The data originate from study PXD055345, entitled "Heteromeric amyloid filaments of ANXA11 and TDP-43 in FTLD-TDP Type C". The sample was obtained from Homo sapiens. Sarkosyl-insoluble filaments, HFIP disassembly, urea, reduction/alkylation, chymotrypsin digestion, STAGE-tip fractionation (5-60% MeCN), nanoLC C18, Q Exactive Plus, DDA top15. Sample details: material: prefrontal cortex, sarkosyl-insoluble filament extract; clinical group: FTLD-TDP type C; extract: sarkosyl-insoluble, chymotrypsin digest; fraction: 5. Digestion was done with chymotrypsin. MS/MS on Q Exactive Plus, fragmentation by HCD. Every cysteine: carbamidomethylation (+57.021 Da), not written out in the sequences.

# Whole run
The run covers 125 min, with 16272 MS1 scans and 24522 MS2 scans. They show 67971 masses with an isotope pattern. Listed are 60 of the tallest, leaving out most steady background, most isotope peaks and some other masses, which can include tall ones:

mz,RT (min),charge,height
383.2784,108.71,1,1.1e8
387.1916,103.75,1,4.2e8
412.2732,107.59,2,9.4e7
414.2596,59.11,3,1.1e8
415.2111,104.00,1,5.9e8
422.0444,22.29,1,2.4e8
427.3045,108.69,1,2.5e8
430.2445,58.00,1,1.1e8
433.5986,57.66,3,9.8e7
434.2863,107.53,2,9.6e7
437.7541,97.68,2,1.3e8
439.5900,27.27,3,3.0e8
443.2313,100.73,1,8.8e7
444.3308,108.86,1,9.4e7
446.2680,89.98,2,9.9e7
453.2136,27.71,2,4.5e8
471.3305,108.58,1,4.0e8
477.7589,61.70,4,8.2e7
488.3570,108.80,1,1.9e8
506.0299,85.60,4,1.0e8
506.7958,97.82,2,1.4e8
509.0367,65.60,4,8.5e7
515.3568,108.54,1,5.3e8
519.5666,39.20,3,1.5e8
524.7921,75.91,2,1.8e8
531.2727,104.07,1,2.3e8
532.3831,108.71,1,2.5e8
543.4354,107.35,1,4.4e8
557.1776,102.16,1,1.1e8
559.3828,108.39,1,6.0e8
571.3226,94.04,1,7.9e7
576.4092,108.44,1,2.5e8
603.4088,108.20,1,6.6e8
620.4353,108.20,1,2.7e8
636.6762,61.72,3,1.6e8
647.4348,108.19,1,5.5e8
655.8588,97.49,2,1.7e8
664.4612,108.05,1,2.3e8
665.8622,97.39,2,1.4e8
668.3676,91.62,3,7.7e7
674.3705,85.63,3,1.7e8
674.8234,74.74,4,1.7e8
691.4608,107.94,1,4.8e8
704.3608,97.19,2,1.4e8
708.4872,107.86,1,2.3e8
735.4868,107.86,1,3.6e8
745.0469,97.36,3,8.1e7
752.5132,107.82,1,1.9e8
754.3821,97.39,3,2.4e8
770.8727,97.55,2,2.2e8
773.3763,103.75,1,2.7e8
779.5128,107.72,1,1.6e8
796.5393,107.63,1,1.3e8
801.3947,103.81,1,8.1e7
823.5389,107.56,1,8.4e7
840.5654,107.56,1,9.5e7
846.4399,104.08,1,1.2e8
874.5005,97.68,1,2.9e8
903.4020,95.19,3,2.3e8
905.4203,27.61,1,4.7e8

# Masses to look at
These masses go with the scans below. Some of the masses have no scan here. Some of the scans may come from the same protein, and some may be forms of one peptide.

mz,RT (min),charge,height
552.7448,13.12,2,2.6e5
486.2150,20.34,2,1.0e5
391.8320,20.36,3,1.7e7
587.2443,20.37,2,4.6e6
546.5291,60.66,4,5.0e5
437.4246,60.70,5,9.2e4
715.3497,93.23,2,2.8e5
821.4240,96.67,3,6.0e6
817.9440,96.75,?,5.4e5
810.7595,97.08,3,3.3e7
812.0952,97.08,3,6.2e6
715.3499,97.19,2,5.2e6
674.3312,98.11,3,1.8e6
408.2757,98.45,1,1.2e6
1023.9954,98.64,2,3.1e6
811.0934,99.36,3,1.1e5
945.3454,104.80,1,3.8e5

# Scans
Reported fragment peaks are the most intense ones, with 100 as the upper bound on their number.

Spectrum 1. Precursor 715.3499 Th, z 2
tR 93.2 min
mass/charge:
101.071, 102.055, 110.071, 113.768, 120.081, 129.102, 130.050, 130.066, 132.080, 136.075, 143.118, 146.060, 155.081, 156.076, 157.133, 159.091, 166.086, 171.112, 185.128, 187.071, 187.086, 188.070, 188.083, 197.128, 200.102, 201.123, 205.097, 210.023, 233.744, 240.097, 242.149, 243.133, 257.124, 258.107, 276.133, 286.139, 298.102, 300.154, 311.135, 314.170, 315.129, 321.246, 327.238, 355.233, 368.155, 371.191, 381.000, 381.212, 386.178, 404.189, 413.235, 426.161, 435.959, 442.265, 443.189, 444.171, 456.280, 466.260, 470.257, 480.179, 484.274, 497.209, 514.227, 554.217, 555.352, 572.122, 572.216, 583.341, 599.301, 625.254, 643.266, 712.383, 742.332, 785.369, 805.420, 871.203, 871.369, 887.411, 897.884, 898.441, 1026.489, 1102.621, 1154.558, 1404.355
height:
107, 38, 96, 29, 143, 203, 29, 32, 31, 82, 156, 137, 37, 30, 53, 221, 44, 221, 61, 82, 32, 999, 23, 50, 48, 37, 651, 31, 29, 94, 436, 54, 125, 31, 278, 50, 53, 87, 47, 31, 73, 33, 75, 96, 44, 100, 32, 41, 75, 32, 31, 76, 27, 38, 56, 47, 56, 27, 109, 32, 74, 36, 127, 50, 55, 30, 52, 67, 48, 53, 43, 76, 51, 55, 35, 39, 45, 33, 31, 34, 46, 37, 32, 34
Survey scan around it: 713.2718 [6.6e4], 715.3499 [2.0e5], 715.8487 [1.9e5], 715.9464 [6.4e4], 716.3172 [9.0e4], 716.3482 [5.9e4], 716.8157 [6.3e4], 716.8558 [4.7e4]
Assigned peaks: 205.097: y1 +W | 276.133: y2 +A | 404.189: y3 +Q | 171.112: b2 +GL | 242.149: b3 +A | 355.233: b4 +I | 484.274: b5 +E | 583.341: b6 +V | 712.383: b7 +E | 898.441: b9 +GE | 1026.489: b10 +Q | 1154.558: b11 +Q | 187.086: y1-H2O | 386.178: y3-H2O | 466.260: b5-H2O | 143.118: a2 | 327.238: a4 | 456.280: a5 | 286.139: int(VEG) | 314.170: int(AIE) | 315.129: int(GEQ) | 413.235: int(AIEV) | 443.189: int(GEQQ) | 444.171: int(EGEQ) | 101.071: immonium Q | 102.055: immonium E | 159.091: immonium W
Match: GLAIEVEGEQQAW [99%]
Source protein: Calcium/calmodulin-dependent protein kinase type II subunit alpha (CAMK2A, Q9UQM7)

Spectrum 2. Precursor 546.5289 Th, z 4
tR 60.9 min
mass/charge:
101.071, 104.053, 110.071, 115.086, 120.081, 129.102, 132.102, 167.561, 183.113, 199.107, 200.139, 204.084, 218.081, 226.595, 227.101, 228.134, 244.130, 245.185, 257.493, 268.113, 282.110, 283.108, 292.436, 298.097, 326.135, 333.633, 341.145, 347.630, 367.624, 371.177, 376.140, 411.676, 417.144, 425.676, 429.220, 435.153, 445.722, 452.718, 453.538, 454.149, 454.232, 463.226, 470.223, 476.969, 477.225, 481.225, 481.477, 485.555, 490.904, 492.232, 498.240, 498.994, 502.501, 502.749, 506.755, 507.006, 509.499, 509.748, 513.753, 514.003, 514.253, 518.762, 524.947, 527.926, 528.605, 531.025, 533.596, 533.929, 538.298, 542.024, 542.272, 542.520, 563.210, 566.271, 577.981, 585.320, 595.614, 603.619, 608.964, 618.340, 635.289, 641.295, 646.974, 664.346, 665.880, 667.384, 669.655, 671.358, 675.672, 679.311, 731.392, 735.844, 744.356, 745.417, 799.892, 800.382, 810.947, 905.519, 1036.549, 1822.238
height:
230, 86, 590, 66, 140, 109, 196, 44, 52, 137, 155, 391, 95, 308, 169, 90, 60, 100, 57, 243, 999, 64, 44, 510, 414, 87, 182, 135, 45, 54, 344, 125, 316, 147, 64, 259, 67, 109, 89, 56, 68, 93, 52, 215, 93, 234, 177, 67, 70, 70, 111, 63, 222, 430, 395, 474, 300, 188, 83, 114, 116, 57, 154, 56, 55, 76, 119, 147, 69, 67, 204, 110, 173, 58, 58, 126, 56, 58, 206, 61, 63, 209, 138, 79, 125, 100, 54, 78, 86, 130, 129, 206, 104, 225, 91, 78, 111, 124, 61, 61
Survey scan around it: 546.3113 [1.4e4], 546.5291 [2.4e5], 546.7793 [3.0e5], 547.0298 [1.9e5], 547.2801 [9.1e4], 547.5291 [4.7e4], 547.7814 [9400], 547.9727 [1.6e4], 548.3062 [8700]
Assigned peaks: 132.102: y1 +L | 245.185: y2 +L | 585.320: y5 +PEN | 667.384: y11²⁺ | 745.417: y13²⁺ +GV | 810.947: y14²⁺ +M | 298.097: b2 +HC | 435.153: b3 +H | 218.081: b3²⁺ | 563.210: b4 +Q | 282.110: b4²⁺ | 347.630: b5²⁺ +M | 376.140: b6²⁺ +G | 425.676: b7²⁺ +V | 679.311: b11²⁺ | 735.844: b12²⁺ +L | 490.904: b12³⁺ | 799.892: b13²⁺ +K | 533.596: b13³⁺ | 608.964: b15³⁺ +PE | 646.974: b16³⁺ +N | 417.144: b3-H2O | 367.624: b6-NH3²⁺ | 542.024: parent-H2O⁴⁺ | 542.272: parent-NH3⁴⁺ | 341.145: int(PEN) | 454.232: int(PENL) | 101.071: immonium Q | 104.053: immonium M | 110.071: immonium H | 533.929: b13³⁺ isotope | 542.520: parent-NH3⁴⁺ isotope
Match: HCHQMGVVHRDLKPENLL [99%]
Source protein: Calcium/calmodulin-dependent protein kinase type II subunit alpha (CAMK2A, Q9UQM7) (or a close relative)

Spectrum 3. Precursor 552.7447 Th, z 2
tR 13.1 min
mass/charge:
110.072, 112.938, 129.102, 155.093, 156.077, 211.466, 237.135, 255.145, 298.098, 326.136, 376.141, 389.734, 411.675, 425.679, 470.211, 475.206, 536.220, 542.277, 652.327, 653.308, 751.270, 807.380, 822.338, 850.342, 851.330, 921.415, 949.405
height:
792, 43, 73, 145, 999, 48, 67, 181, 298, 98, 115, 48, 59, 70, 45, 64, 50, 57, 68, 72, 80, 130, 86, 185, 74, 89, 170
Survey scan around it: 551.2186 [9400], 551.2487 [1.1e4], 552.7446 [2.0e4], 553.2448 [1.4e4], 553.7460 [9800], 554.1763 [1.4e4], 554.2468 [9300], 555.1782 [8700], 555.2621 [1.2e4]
Relative to scan 2, this peptide measures about 1078.61 Da lighter. The peaks in common include scan 2's b2, b6²⁺ and b7²⁺.
Assigned peaks: 156.077: y1 +H | 255.145: y2 +V | 542.277: y5 +MGV | 807.380: y7 +HQ | 298.098: b2 +HC | 751.270: b6 | 376.141: b6²⁺ | 850.342: b7 +V | 425.679: b7²⁺ | 949.405: b8 +V | 475.206: b8²⁺ | 237.135: y2-H2O | 653.308: y6-NH3 | 921.415: a8 | 110.072: immonium H
Match: HCHQMGVVH [99%]
Source protein: Calcium/calmodulin-dependent protein kinase type II subunit alpha (CAMK2A, Q9UQM7) (or a close relative)

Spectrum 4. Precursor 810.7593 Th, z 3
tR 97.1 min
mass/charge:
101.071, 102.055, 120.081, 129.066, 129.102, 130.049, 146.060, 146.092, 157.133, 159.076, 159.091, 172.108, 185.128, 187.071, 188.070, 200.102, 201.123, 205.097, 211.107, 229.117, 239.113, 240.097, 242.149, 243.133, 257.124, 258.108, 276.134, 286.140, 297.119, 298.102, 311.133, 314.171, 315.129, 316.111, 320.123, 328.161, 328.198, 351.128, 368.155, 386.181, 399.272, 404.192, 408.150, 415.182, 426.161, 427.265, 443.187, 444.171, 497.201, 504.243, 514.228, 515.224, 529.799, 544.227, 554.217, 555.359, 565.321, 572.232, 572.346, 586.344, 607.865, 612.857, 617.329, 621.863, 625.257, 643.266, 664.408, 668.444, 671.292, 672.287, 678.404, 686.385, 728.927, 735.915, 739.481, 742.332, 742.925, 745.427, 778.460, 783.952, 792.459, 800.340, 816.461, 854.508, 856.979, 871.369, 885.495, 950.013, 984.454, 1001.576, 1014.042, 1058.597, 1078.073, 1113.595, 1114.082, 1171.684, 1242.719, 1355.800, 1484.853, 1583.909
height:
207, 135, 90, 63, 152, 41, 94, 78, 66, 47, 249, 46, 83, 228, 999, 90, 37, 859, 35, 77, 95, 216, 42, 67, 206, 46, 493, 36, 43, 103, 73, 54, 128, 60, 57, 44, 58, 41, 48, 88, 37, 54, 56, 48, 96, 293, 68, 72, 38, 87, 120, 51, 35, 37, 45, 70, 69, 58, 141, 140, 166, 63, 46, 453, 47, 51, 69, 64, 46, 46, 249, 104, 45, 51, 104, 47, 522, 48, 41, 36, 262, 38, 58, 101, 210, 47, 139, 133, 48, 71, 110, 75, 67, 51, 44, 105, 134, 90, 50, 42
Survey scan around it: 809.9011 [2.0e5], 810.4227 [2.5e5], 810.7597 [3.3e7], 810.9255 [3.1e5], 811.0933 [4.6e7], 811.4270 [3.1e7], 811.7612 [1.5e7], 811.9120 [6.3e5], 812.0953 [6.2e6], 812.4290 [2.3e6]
Relative to scan 1, this peptide measures about 1000.57 Da heavier. Recurring here: that scan's y1, y2 and y3. Moved by the same mass: scan 1's b2 to 1171.684 (b12 here), b3 to 1242.719 (b13 here), b4 to 1355.800 (b14 here), b5 to 1484.853 (b15 here), b6 to 1583.909 (b16 here).
Assigned peaks: 205.097: y1 +W | 276.134: y2 +A | 404.192: y3 +Q | 328.198: b4 | 427.265: b5 +V | 555.359: b6 +K | 668.444: b7 +L | 739.481: b8 +A | 854.508: b9 +D | 1001.576: b10 +F | 1058.597: b11 +G | 529.799: b11²⁺ | 1171.684: b12 +L | 586.344: b12²⁺ | 1242.719: b13 +A | 621.863: b13²⁺ | 1355.800: b14 +I | 678.404: b14²⁺ | 1484.853: b15 +E | 742.925: b15²⁺ | 1583.909: b16 +V | 792.459: b16²⁺ | 856.979: b17²⁺ +E | 885.495: b18²⁺ +G | 950.013: b19²⁺ +E | 1014.042: b20²⁺ +Q | 1078.073: b21²⁺ +Q | 1113.595: b22²⁺ +A | 386.181: y3-H2O | 515.224: y4-NH3 | 120.081: b3-H2O²⁺ | 612.857: b13-H2O²⁺ | 783.952: b16-NH3²⁺ | 399.272: a5 | 129.066: int(GA) | 157.133: int(LA-CO) | 159.076: int(AD-CO) | 172.108: int(QA-CO) | 185.128: int(LA) | 187.071: int(AD) | 200.102: int(QA) | 201.123: int(EV-CO) | 211.107: int(EV-H2O) | 229.117: int(EV) | 240.097: int(EQ-H2O) | 242.149: int(AAV) | 243.133: int(IE) | 257.124: int(QQ) | 258.108: int(EQ) | 286.140: int(VEG) | 297.119: int(GEQ-H2O) | 298.102: int(EGE-H2O) | 314.171: int(AIE) | 315.129: int(GEQ) | 316.111: int(EGE) | 320.123: int(DFG) | 328.161: int(QQA) | 415.182: int(EVEG) | 443.187: int(GEQQ) | 444.171: int(EGEQ) | 101.071: immonium Q | 102.055: immonium E | 159.091: immonium W
Match: KGAAVKLADFGLAIEVEGEQQAW [99%]
Source protein: Calcium/calmodulin-dependent protein kinase type II subunit alpha (CAMK2A, Q9UQM7)

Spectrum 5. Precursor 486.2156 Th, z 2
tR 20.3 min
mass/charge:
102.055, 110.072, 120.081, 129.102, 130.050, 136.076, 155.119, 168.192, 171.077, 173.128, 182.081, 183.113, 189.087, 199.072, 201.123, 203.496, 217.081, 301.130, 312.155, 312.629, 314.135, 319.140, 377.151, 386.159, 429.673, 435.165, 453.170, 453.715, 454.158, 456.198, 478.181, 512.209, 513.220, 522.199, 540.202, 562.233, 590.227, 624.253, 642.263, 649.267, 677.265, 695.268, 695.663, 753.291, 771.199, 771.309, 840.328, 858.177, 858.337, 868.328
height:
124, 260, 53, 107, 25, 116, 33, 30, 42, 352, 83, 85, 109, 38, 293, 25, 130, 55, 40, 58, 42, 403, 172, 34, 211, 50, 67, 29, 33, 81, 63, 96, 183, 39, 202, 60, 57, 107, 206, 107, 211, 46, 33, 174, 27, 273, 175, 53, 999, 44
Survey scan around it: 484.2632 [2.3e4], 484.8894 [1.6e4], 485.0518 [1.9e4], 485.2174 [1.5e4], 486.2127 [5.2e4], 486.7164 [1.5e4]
Assigned peaks: 182.081: y1 +Y | 319.140: y2 +H | 456.198: y3 +H | 513.220: y4 +G | 642.263: y5 +E | 771.309: y6 +E | 386.159: y6²⁺ | 858.337: y7 +S | 429.673: y7²⁺ | 201.123: b2 +IS | 301.130: y2-H2O | 624.253: y5-H2O | 312.629: y5-H2O²⁺ | 753.291: y6-H2O | 377.151: y6-H2O²⁺ | 840.328: y7-H2O | 183.113: b2-H2O | 312.155: b3-H2O | 173.128: a2 | 189.087: int(SE-CO) | 199.072: int(SE-H2O) | 217.081: int(SE) | 453.170: int(EEGH) | 102.055: immonium E | 110.072: immonium H | 136.076: immonium Y
Match: ISEEGHHY [99%]
Source protein: Calcium/calmodulin-dependent protein kinase type II subunit alpha (CAMK2A, Q9UQM7)

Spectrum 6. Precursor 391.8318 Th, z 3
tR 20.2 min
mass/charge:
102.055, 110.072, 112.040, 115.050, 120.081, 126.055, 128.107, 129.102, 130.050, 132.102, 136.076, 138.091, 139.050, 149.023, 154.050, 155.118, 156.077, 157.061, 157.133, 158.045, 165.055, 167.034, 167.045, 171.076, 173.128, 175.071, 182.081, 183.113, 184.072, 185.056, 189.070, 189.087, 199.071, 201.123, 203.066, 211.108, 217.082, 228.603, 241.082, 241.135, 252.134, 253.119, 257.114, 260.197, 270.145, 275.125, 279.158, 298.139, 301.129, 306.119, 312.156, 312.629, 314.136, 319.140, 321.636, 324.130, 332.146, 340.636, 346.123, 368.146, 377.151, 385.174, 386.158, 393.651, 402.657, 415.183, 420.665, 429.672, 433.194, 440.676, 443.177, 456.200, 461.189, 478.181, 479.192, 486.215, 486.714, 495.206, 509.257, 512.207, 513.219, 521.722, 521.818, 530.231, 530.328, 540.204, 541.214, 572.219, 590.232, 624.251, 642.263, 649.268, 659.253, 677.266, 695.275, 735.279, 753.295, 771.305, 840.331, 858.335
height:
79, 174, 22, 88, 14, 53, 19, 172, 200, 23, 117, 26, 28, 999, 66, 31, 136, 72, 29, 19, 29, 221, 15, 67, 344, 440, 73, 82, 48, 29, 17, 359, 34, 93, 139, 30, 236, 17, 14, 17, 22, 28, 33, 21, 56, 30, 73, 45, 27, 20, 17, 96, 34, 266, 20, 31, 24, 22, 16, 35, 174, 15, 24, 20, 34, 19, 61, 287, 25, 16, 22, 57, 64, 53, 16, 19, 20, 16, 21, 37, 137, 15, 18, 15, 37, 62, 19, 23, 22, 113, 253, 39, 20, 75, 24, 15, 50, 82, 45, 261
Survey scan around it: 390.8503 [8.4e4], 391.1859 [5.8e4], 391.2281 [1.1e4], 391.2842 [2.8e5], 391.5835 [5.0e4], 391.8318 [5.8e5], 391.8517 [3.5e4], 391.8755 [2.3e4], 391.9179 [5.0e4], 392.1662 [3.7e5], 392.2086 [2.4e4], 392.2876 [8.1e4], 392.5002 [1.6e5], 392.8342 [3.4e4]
Against scan 5, this peptide measures about 202.06 Da heavier. The two peak together, so the shorter may have broken off the longer in the ion source. The peaks in common include scan 5's y2, y3, y4, y5, y6, y6²⁺, y7 and y7²⁺.
Assigned peaks: 182.081: y1 +Y | 319.140: y2 +H | 456.200: y3 +H | 228.603: y3²⁺ | 513.219: y4 +G | 257.114: y4²⁺ | 642.263: y5 +E | 321.636: y5²⁺ | 771.305: y6 +E | 386.158: y6²⁺ | 858.335: y7 +S | 429.672: y7²⁺ | 486.215: y8²⁺ +I | 203.066: b2 +DS | 301.129: y2-H2O | 495.206: y4-H2O | 624.251: y5-H2O | 312.629: y5-H2O²⁺ | 753.295: y6-H2O | 377.151: y6-H2O²⁺ | 840.331: y7-H2O | 420.665: y7-H2O²⁺ | 185.056: b2-H2O | 298.139: b3-H2O | 385.174: b4-H2O | 175.071: a2 | 306.119: int(EGH-H2O) | 324.130: int(EGH) | 332.146: int(GHH) | 346.123: int(SEE) | 461.189: int(EGHH) | 102.055: immonium E | 110.072: immonium H | 136.076: immonium Y | 486.714: y8²⁺ isotope
Match: DSISEEGHHY [99%]
Source protein: Calcium/calmodulin-dependent protein kinase type II subunit alpha (CAMK2A, Q9UQM7)

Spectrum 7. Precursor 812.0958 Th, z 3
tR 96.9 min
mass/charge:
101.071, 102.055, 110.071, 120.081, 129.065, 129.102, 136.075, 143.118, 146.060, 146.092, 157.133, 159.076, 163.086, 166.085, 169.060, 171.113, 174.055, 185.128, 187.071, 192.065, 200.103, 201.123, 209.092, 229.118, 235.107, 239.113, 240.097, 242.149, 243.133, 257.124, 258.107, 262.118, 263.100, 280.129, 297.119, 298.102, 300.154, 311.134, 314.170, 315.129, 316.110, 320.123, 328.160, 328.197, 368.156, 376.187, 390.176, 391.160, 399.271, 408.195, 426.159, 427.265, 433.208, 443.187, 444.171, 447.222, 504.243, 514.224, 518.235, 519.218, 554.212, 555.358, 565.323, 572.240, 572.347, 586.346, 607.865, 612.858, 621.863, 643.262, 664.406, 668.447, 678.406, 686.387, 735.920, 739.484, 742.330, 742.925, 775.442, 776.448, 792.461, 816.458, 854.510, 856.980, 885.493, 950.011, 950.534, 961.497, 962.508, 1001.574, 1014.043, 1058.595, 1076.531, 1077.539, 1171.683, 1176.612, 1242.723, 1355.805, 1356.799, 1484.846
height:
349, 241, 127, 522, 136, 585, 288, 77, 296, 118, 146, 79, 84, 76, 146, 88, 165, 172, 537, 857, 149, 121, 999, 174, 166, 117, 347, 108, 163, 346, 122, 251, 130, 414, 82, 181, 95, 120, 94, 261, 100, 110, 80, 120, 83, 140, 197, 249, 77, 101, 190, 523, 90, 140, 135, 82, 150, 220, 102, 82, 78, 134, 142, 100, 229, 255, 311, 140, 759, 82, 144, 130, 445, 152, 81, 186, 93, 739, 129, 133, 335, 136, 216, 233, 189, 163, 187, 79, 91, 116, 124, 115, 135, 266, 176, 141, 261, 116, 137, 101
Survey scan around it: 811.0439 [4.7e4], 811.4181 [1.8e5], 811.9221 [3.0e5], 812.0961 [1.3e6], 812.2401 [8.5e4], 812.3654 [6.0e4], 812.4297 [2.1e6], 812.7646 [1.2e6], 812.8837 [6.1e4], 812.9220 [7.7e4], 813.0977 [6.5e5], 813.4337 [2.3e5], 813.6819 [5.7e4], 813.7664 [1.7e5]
Compared with scan 4, this peptide measures about 4.01 Da heavier. Recurring here: scan 4's b14²⁺, b15, b15²⁺, b16²⁺, b17²⁺, b18²⁺, b19²⁺ and b20²⁺.
Assigned peaks: 209.092: y1 +W[Trp->Kynurenin] | 280.129: y2 +A | 328.197: b4 | 427.265: b5 +V | 555.358: b6 +K | 668.447: b7 +L | 739.484: b8 +A | 854.510: b9 +D | 1001.574: b10 +F | 1058.595: b11 +G | 1171.683: b12 +L | 586.346: b12²⁺ | 1242.723: b13 +A | 621.863: b13²⁺ | 1355.805: b14 +I | 678.406: b14²⁺ | 1484.846: b15 +E | 742.925: b15²⁺ | 792.461: b16²⁺ +V | 856.980: b17²⁺ +E | 885.493: b18²⁺ +G | 950.011: b19²⁺ +E | 1014.043: b20²⁺ +Q | 262.118: y2-H2O | 390.176: y3-H2O | 391.160: y3-NH3 | 518.235: y4-H2O | 519.218: y4-NH3 | 120.081: b3-H2O²⁺ | 612.858: b13-H2O²⁺ | 399.271: a5 | 200.103: int(GAA) | 242.149: int(AAV) | 297.119: int(GEQ-H2O) | 300.154: int(LAD) | 314.170: int(AIE) | 315.129: int(GEQ) | 320.123: int(DFG) | 328.160: int(QQA) | 433.208: int(DFGL) | 443.187: int(GEQQ) | 444.171: int(EGEQ) | 447.222: int(LADF) | 101.071: immonium Q | 102.055: immonium E | 1356.799: b14 isotope
Match: KGAAVKLADFGLAIEVEGEQQAW[Trp->Kynurenin] [90%]
Source protein: Calcium/calmodulin-dependent protein kinase type II subunit alpha (CAMK2A, Q9UQM7)

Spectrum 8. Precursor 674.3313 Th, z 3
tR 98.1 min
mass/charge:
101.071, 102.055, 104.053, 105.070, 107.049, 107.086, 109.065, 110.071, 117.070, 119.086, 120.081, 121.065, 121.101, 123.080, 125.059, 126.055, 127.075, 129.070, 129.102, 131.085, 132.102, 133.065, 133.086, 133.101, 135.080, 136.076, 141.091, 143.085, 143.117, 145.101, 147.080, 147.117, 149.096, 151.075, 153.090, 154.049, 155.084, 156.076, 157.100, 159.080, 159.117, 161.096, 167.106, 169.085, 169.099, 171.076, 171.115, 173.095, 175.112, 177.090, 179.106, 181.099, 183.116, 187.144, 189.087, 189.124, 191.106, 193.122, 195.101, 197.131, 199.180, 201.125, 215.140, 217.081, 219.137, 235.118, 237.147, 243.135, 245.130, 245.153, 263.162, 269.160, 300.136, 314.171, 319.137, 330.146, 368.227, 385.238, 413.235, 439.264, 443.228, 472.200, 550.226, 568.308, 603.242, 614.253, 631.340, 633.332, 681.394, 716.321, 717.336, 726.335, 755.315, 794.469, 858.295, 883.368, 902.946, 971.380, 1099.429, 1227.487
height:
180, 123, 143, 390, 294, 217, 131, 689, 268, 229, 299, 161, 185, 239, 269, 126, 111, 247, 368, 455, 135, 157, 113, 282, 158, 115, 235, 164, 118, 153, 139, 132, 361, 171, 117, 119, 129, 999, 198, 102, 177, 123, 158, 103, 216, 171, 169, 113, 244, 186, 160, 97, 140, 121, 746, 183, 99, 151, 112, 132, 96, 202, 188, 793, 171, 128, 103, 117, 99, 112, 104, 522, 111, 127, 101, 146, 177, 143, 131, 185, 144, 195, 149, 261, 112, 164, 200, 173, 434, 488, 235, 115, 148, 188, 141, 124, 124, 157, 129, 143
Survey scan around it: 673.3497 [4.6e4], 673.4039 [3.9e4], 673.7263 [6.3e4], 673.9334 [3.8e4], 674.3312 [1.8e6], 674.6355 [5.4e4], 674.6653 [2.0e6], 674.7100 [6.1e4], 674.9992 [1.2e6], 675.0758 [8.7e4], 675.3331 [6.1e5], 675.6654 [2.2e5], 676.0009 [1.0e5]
Assigned peaks: 156.076: y1 +H | 269.160: y2 +L | 368.227: y3 +V | 439.264: y4 +A | 568.308: y5 +E | 681.394: y6 +L | 794.469: y7 +I | 902.946: y16²⁺ | 217.081: b2 +SE | 858.295: b8 | 971.380: b9 +I | 1099.429: b10 +Q | 550.226: b10²⁺ | 1227.487: b11 +Q | 614.253: b11²⁺ | 189.087: a2 | 314.171: int(LEA) | 413.235: int(LEAV) | 101.071: immonium Q | 102.055: immonium E | 110.071: immonium H
Match: SEADASHCIQQILEAVLH [99%]
Source protein: Calcium/calmodulin-dependent protein kinase type II subunit alpha (CAMK2A, Q9UQM7) (or a close relative)

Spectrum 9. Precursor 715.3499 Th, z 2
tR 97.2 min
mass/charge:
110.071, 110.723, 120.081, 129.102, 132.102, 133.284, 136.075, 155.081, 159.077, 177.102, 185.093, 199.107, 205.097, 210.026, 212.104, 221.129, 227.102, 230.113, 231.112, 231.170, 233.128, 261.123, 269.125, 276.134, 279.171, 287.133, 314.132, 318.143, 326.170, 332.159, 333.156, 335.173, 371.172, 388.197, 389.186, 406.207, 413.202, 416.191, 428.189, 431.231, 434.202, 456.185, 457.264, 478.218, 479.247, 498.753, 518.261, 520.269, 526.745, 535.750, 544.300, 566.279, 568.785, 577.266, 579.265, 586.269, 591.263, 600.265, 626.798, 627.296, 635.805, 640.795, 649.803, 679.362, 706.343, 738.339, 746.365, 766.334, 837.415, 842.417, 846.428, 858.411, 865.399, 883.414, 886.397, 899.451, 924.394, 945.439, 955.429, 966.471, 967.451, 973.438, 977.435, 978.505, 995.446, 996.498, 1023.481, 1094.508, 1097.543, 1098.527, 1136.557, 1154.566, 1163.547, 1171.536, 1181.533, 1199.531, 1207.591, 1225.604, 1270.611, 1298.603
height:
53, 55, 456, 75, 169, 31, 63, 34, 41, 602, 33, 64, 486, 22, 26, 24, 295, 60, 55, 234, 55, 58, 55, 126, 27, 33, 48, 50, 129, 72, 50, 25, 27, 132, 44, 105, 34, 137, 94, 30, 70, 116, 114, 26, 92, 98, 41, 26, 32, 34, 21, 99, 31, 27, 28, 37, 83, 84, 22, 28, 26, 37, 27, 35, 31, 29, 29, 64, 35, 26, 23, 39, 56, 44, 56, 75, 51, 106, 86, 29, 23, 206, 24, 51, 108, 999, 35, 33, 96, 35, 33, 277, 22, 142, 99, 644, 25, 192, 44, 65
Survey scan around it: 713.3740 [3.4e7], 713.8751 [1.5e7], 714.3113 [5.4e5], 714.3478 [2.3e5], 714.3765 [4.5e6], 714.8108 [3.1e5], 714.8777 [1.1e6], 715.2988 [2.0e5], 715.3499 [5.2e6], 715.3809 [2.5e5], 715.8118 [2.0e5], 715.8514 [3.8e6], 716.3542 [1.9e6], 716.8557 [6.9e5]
Assigned peaks: no ion series assigned
Match: no peptide assigned

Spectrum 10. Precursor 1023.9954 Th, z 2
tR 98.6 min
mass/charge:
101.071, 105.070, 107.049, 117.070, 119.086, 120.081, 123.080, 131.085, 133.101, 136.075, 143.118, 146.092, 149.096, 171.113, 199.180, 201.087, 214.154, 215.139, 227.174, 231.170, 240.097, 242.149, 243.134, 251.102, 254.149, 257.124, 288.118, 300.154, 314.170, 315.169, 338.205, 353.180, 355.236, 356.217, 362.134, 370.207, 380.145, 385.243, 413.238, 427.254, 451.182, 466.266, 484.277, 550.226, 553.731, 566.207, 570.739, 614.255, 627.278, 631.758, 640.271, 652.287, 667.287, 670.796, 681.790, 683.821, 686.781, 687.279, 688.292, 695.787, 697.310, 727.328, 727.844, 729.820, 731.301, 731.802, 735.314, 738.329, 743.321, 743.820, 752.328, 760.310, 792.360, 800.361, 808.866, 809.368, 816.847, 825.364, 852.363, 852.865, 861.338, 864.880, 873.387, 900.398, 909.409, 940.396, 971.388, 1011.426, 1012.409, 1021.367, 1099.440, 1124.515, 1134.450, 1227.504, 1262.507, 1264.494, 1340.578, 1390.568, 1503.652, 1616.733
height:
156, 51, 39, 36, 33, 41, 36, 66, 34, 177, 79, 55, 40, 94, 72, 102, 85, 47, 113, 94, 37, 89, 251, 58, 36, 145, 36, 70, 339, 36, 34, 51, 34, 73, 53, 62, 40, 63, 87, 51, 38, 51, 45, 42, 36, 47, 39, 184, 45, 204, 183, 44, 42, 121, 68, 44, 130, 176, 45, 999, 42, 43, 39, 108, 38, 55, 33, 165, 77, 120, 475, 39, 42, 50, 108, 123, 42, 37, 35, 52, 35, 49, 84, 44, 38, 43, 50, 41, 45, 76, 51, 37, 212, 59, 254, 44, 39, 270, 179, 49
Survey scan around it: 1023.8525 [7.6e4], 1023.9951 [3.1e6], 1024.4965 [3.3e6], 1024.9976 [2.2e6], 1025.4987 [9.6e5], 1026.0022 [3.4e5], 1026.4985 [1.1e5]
Assigned peaks: 231.170: y2 +VL | 251.102: b2 +YS | 380.145: b3 +E | 451.182: b4 +A | 566.207: b5 +D | 861.338: b8 +ASH | 1021.367: b9 +C | 1134.450: b10 +I | 1262.507: b11 +Q | 631.758: b11²⁺ | 1390.568: b12 +Q | 695.787: b12²⁺ | 1503.652: b13 +I | 752.328: b13²⁺ | 1616.733: b14 +L | 808.866: b14²⁺ | 873.387: b15²⁺ +E | 413.238: y4-H2O | 362.134: b3-H2O | 686.781: b12-H2O²⁺ | 687.279: b12-NH3²⁺ | 743.321: b13-H2O²⁺ | 743.820: b13-NH3²⁺ | 800.361: b14-NH3²⁺ | 864.880: b15-NH3²⁺ | 900.398: b16-NH3²⁺ | 143.118: int(AV-CO) | 171.113: int(AV) | 199.180: int(IL-CO) | 201.087: int(EA) | 214.154: int(IQ-CO) | 215.139: int(LE-CO) | 227.174: int(IL) | 242.149: int(IQ) | 243.134: int(LE) | 257.124: int(QQ) | 288.118: int(SEA) | 300.154: int(EAV) | 314.170: int(LEA) | 338.205: int(ILE-H2O) | 355.236: int(QIL) | 356.217: int(ILE) | 370.207: int(IQQ) | 427.254: int(ILEA) | 484.277: int(QILE) | 101.071: immonium Q | 136.075: immonium Y | 809.368: b14²⁺ isotope
Match: YSEADASHCIQQILEAVL [99%]
Source protein: Calcium/calmodulin-dependent protein kinase type II subunit alpha (CAMK2A, Q9UQM7) (or a close relative)

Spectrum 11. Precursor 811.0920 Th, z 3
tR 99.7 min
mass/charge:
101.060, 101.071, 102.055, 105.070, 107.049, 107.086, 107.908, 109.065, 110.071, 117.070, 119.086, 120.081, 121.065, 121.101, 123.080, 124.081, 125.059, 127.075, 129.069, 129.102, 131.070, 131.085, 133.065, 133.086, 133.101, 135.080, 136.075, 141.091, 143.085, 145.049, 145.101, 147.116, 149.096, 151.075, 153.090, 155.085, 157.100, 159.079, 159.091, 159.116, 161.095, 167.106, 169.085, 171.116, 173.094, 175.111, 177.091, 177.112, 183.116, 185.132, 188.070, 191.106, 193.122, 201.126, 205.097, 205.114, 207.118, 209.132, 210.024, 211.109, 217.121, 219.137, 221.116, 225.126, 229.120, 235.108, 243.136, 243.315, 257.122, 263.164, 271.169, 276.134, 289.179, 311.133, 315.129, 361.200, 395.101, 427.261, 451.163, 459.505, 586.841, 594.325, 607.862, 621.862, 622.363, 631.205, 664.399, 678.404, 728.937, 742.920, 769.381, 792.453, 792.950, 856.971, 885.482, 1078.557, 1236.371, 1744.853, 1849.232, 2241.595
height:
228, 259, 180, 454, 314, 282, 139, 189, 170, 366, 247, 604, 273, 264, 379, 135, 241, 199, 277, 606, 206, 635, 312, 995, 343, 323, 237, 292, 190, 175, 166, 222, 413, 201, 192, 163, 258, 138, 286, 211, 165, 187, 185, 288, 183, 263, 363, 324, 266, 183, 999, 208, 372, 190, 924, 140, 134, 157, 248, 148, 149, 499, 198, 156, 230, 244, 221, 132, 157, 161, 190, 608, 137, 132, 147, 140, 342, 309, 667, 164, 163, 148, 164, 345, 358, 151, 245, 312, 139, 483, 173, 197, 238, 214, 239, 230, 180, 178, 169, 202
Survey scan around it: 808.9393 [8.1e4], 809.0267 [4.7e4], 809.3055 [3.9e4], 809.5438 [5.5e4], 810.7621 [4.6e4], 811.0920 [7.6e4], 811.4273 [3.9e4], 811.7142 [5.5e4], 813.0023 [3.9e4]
Assigned peaks: 205.097: y1 +W | 276.134: y2 +A | 427.261: b5 | 621.862: b13²⁺ | 678.404: b14²⁺ +I | 742.920: b15²⁺ +E | 792.453: b16²⁺ +V | 856.971: b17²⁺ +E | 885.482: b18²⁺ +G | 1078.557: y20-H2O²⁺ | 120.081: b3-H2O²⁺ | 101.071: immonium Q | 102.055: immonium E | 159.091: immonium W | 622.363: b13²⁺ isotope | 792.950: b16²⁺ isotope
Match: KGAAVKLADFGLAIEVEGEQQAW isolated at M+1 [60%]; KGAAVKLADFGLAIEVEGEQQ[Deamidated]AW [20%]; KGAAVKLADFGLAIEVEGEQ[Deamidated]QAW [10%]
The 1 Da shift has two readings: isotope or deamidation.
Source protein: Calcium/calmodulin-dependent protein kinase type II subunit alpha (CAMK2A, Q9UQM7)

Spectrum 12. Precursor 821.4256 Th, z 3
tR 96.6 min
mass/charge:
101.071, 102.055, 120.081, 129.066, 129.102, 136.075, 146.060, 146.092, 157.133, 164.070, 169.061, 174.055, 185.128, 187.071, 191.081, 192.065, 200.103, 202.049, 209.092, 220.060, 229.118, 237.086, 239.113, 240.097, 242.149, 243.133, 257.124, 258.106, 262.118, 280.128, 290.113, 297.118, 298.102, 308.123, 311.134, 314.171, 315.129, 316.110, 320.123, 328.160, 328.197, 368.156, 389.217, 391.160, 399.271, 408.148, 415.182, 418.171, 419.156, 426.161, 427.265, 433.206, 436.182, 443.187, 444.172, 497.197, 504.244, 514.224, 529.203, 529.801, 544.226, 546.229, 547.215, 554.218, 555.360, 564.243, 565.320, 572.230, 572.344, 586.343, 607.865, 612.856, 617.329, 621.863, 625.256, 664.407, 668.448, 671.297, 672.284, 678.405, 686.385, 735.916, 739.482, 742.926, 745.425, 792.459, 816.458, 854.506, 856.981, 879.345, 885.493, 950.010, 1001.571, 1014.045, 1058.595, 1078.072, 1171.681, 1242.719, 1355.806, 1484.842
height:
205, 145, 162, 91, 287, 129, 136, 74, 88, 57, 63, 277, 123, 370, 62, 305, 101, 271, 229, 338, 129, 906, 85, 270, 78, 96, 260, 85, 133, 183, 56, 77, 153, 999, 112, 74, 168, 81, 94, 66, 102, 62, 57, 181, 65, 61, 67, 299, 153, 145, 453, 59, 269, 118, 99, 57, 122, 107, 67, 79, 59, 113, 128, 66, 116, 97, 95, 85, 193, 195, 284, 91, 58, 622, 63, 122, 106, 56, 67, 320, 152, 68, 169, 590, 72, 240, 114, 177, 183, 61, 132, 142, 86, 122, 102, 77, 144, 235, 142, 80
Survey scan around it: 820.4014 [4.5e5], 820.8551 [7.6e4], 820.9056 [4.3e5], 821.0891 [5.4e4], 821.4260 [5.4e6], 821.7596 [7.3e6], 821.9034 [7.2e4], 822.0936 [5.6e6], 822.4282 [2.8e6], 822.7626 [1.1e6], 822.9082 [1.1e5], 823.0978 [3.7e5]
Against scan 4, the neutral mass is about 32.00 Da heavier. The peaks in common include that scan's b15, b15²⁺, b16²⁺, b17²⁺, b18²⁺, b19²⁺, b20²⁺ and b21²⁺. Moved by the same mass: that scan's y3 to 436.182.
Assigned peaks: 237.086: y1 +W[Dioxidation] | 308.123: y2 +A | 436.182: y3 +Q | 564.243: y4 +Q | 879.345: y7 +EGE | 328.197: b4 | 427.265: b5 +V | 555.360: b6 +K | 668.448: b7 +L | 739.482: b8 +A | 854.506: b9 +D | 1001.571: b10 +F | 1058.595: b11 +G | 529.801: b11²⁺ | 1171.681: b12 +L | 586.343: b12²⁺ | 1242.719: b13 +A | 621.863: b13²⁺ | 1355.806: b14 +I | 678.405: b14²⁺ | 1484.842: b15 +E | 742.926: b15²⁺ | 792.459: b16²⁺ +V | 856.981: b17²⁺ +E | 885.493: b18²⁺ +G | 950.010: b19²⁺ +E | 1014.045: b20²⁺ +Q | 1078.072: b21²⁺ +Q | 290.113: y2-H2O | 418.171: y3-H2O | 419.156: y3-NH3 | 546.229: y4-H2O | 547.215: y4-NH3 | 120.081: b3-H2O²⁺ | 612.856: b13-H2O²⁺ | 399.271: a5 | 129.066: int(GA) | 157.133: int(LA-CO) | 185.128: int(LA) | 187.071: int(AD) | 200.103: int(QA) | 229.118: int(EV) | 240.097: int(EQ-H2O) | 242.149: int(AAV) | 243.133: int(IE) | 257.124: int(QQ) | 258.106: int(EQ) | 297.118: int(GEQ-H2O) | 298.102: int(EGE-H2O) | 314.171: int(AIE) | 315.129: int(GEQ) | 316.110: int(EGE) | 320.123: int(DFG) | 328.160: int(QQA) | 389.217: int(FGLA) | 391.160: int(ADFG) | 415.182: int(EVEG) | 433.206: int(DFGL) | 443.187: int(GEQQ) | 444.172: int(EGEQ) | 101.071: immonium Q | 102.055: immonium E
Match: KGAAVKLADFGLAIEVEGEQQAW[Dioxidation] [90%]
Source protein: Calcium/calmodulin-dependent protein kinase type II subunit alpha (CAMK2A, Q9UQM7)

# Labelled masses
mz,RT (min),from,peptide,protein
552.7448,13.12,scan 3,HCHQMGVVH,CAMK2A (or a close relative)
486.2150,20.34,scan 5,ISEEGHHY,CAMK2A
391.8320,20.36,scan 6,DSISEEGHHY,CAMK2A
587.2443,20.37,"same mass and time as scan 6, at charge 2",DSISEEGHHY,CAMK2A
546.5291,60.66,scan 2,HCHQMGVVHRDLKPENLL,CAMK2A (or a close relative)
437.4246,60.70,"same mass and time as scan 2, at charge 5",HCHQMGVVHRDLKPENLL,CAMK2A (or a close relative)
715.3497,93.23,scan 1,GLAIEVEGEQQAW,CAMK2A
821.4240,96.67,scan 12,KGAAVKLADFGLAIEVEGEQQAW[Dioxidation],CAMK2A
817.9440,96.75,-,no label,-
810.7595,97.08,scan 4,KGAAVKLADFGLAIEVEGEQQAW,CAMK2A
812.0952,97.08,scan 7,KGAAVKLADFGLAIEVEGEQQAW[Trp->Kynurenin],CAMK2A
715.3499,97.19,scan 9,no label,-
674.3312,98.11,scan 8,SEADASHCIQQILEAVLH,CAMK2A (or a close relative)
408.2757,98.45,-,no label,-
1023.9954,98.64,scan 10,YSEADASHCIQQILEAVL,CAMK2A (or a close relative)
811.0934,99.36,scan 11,KGAAVKLADFGLAIEVEGEQQAW isolated at M+1 (uncertain),CAMK2A
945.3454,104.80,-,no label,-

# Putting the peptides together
- Scans 1, 2, 3, 4, 5, 6, 7, 8, 10, 11 and 12: 8 peptides of Calcium/calmodulin-dependent protein kinase type II subunit alpha (CAMK2A, Q9UQM7). These scans cover residues 77-86, 107-142 and 148-170 of its 478 residues. 4 of the peptides could also come from a close relative.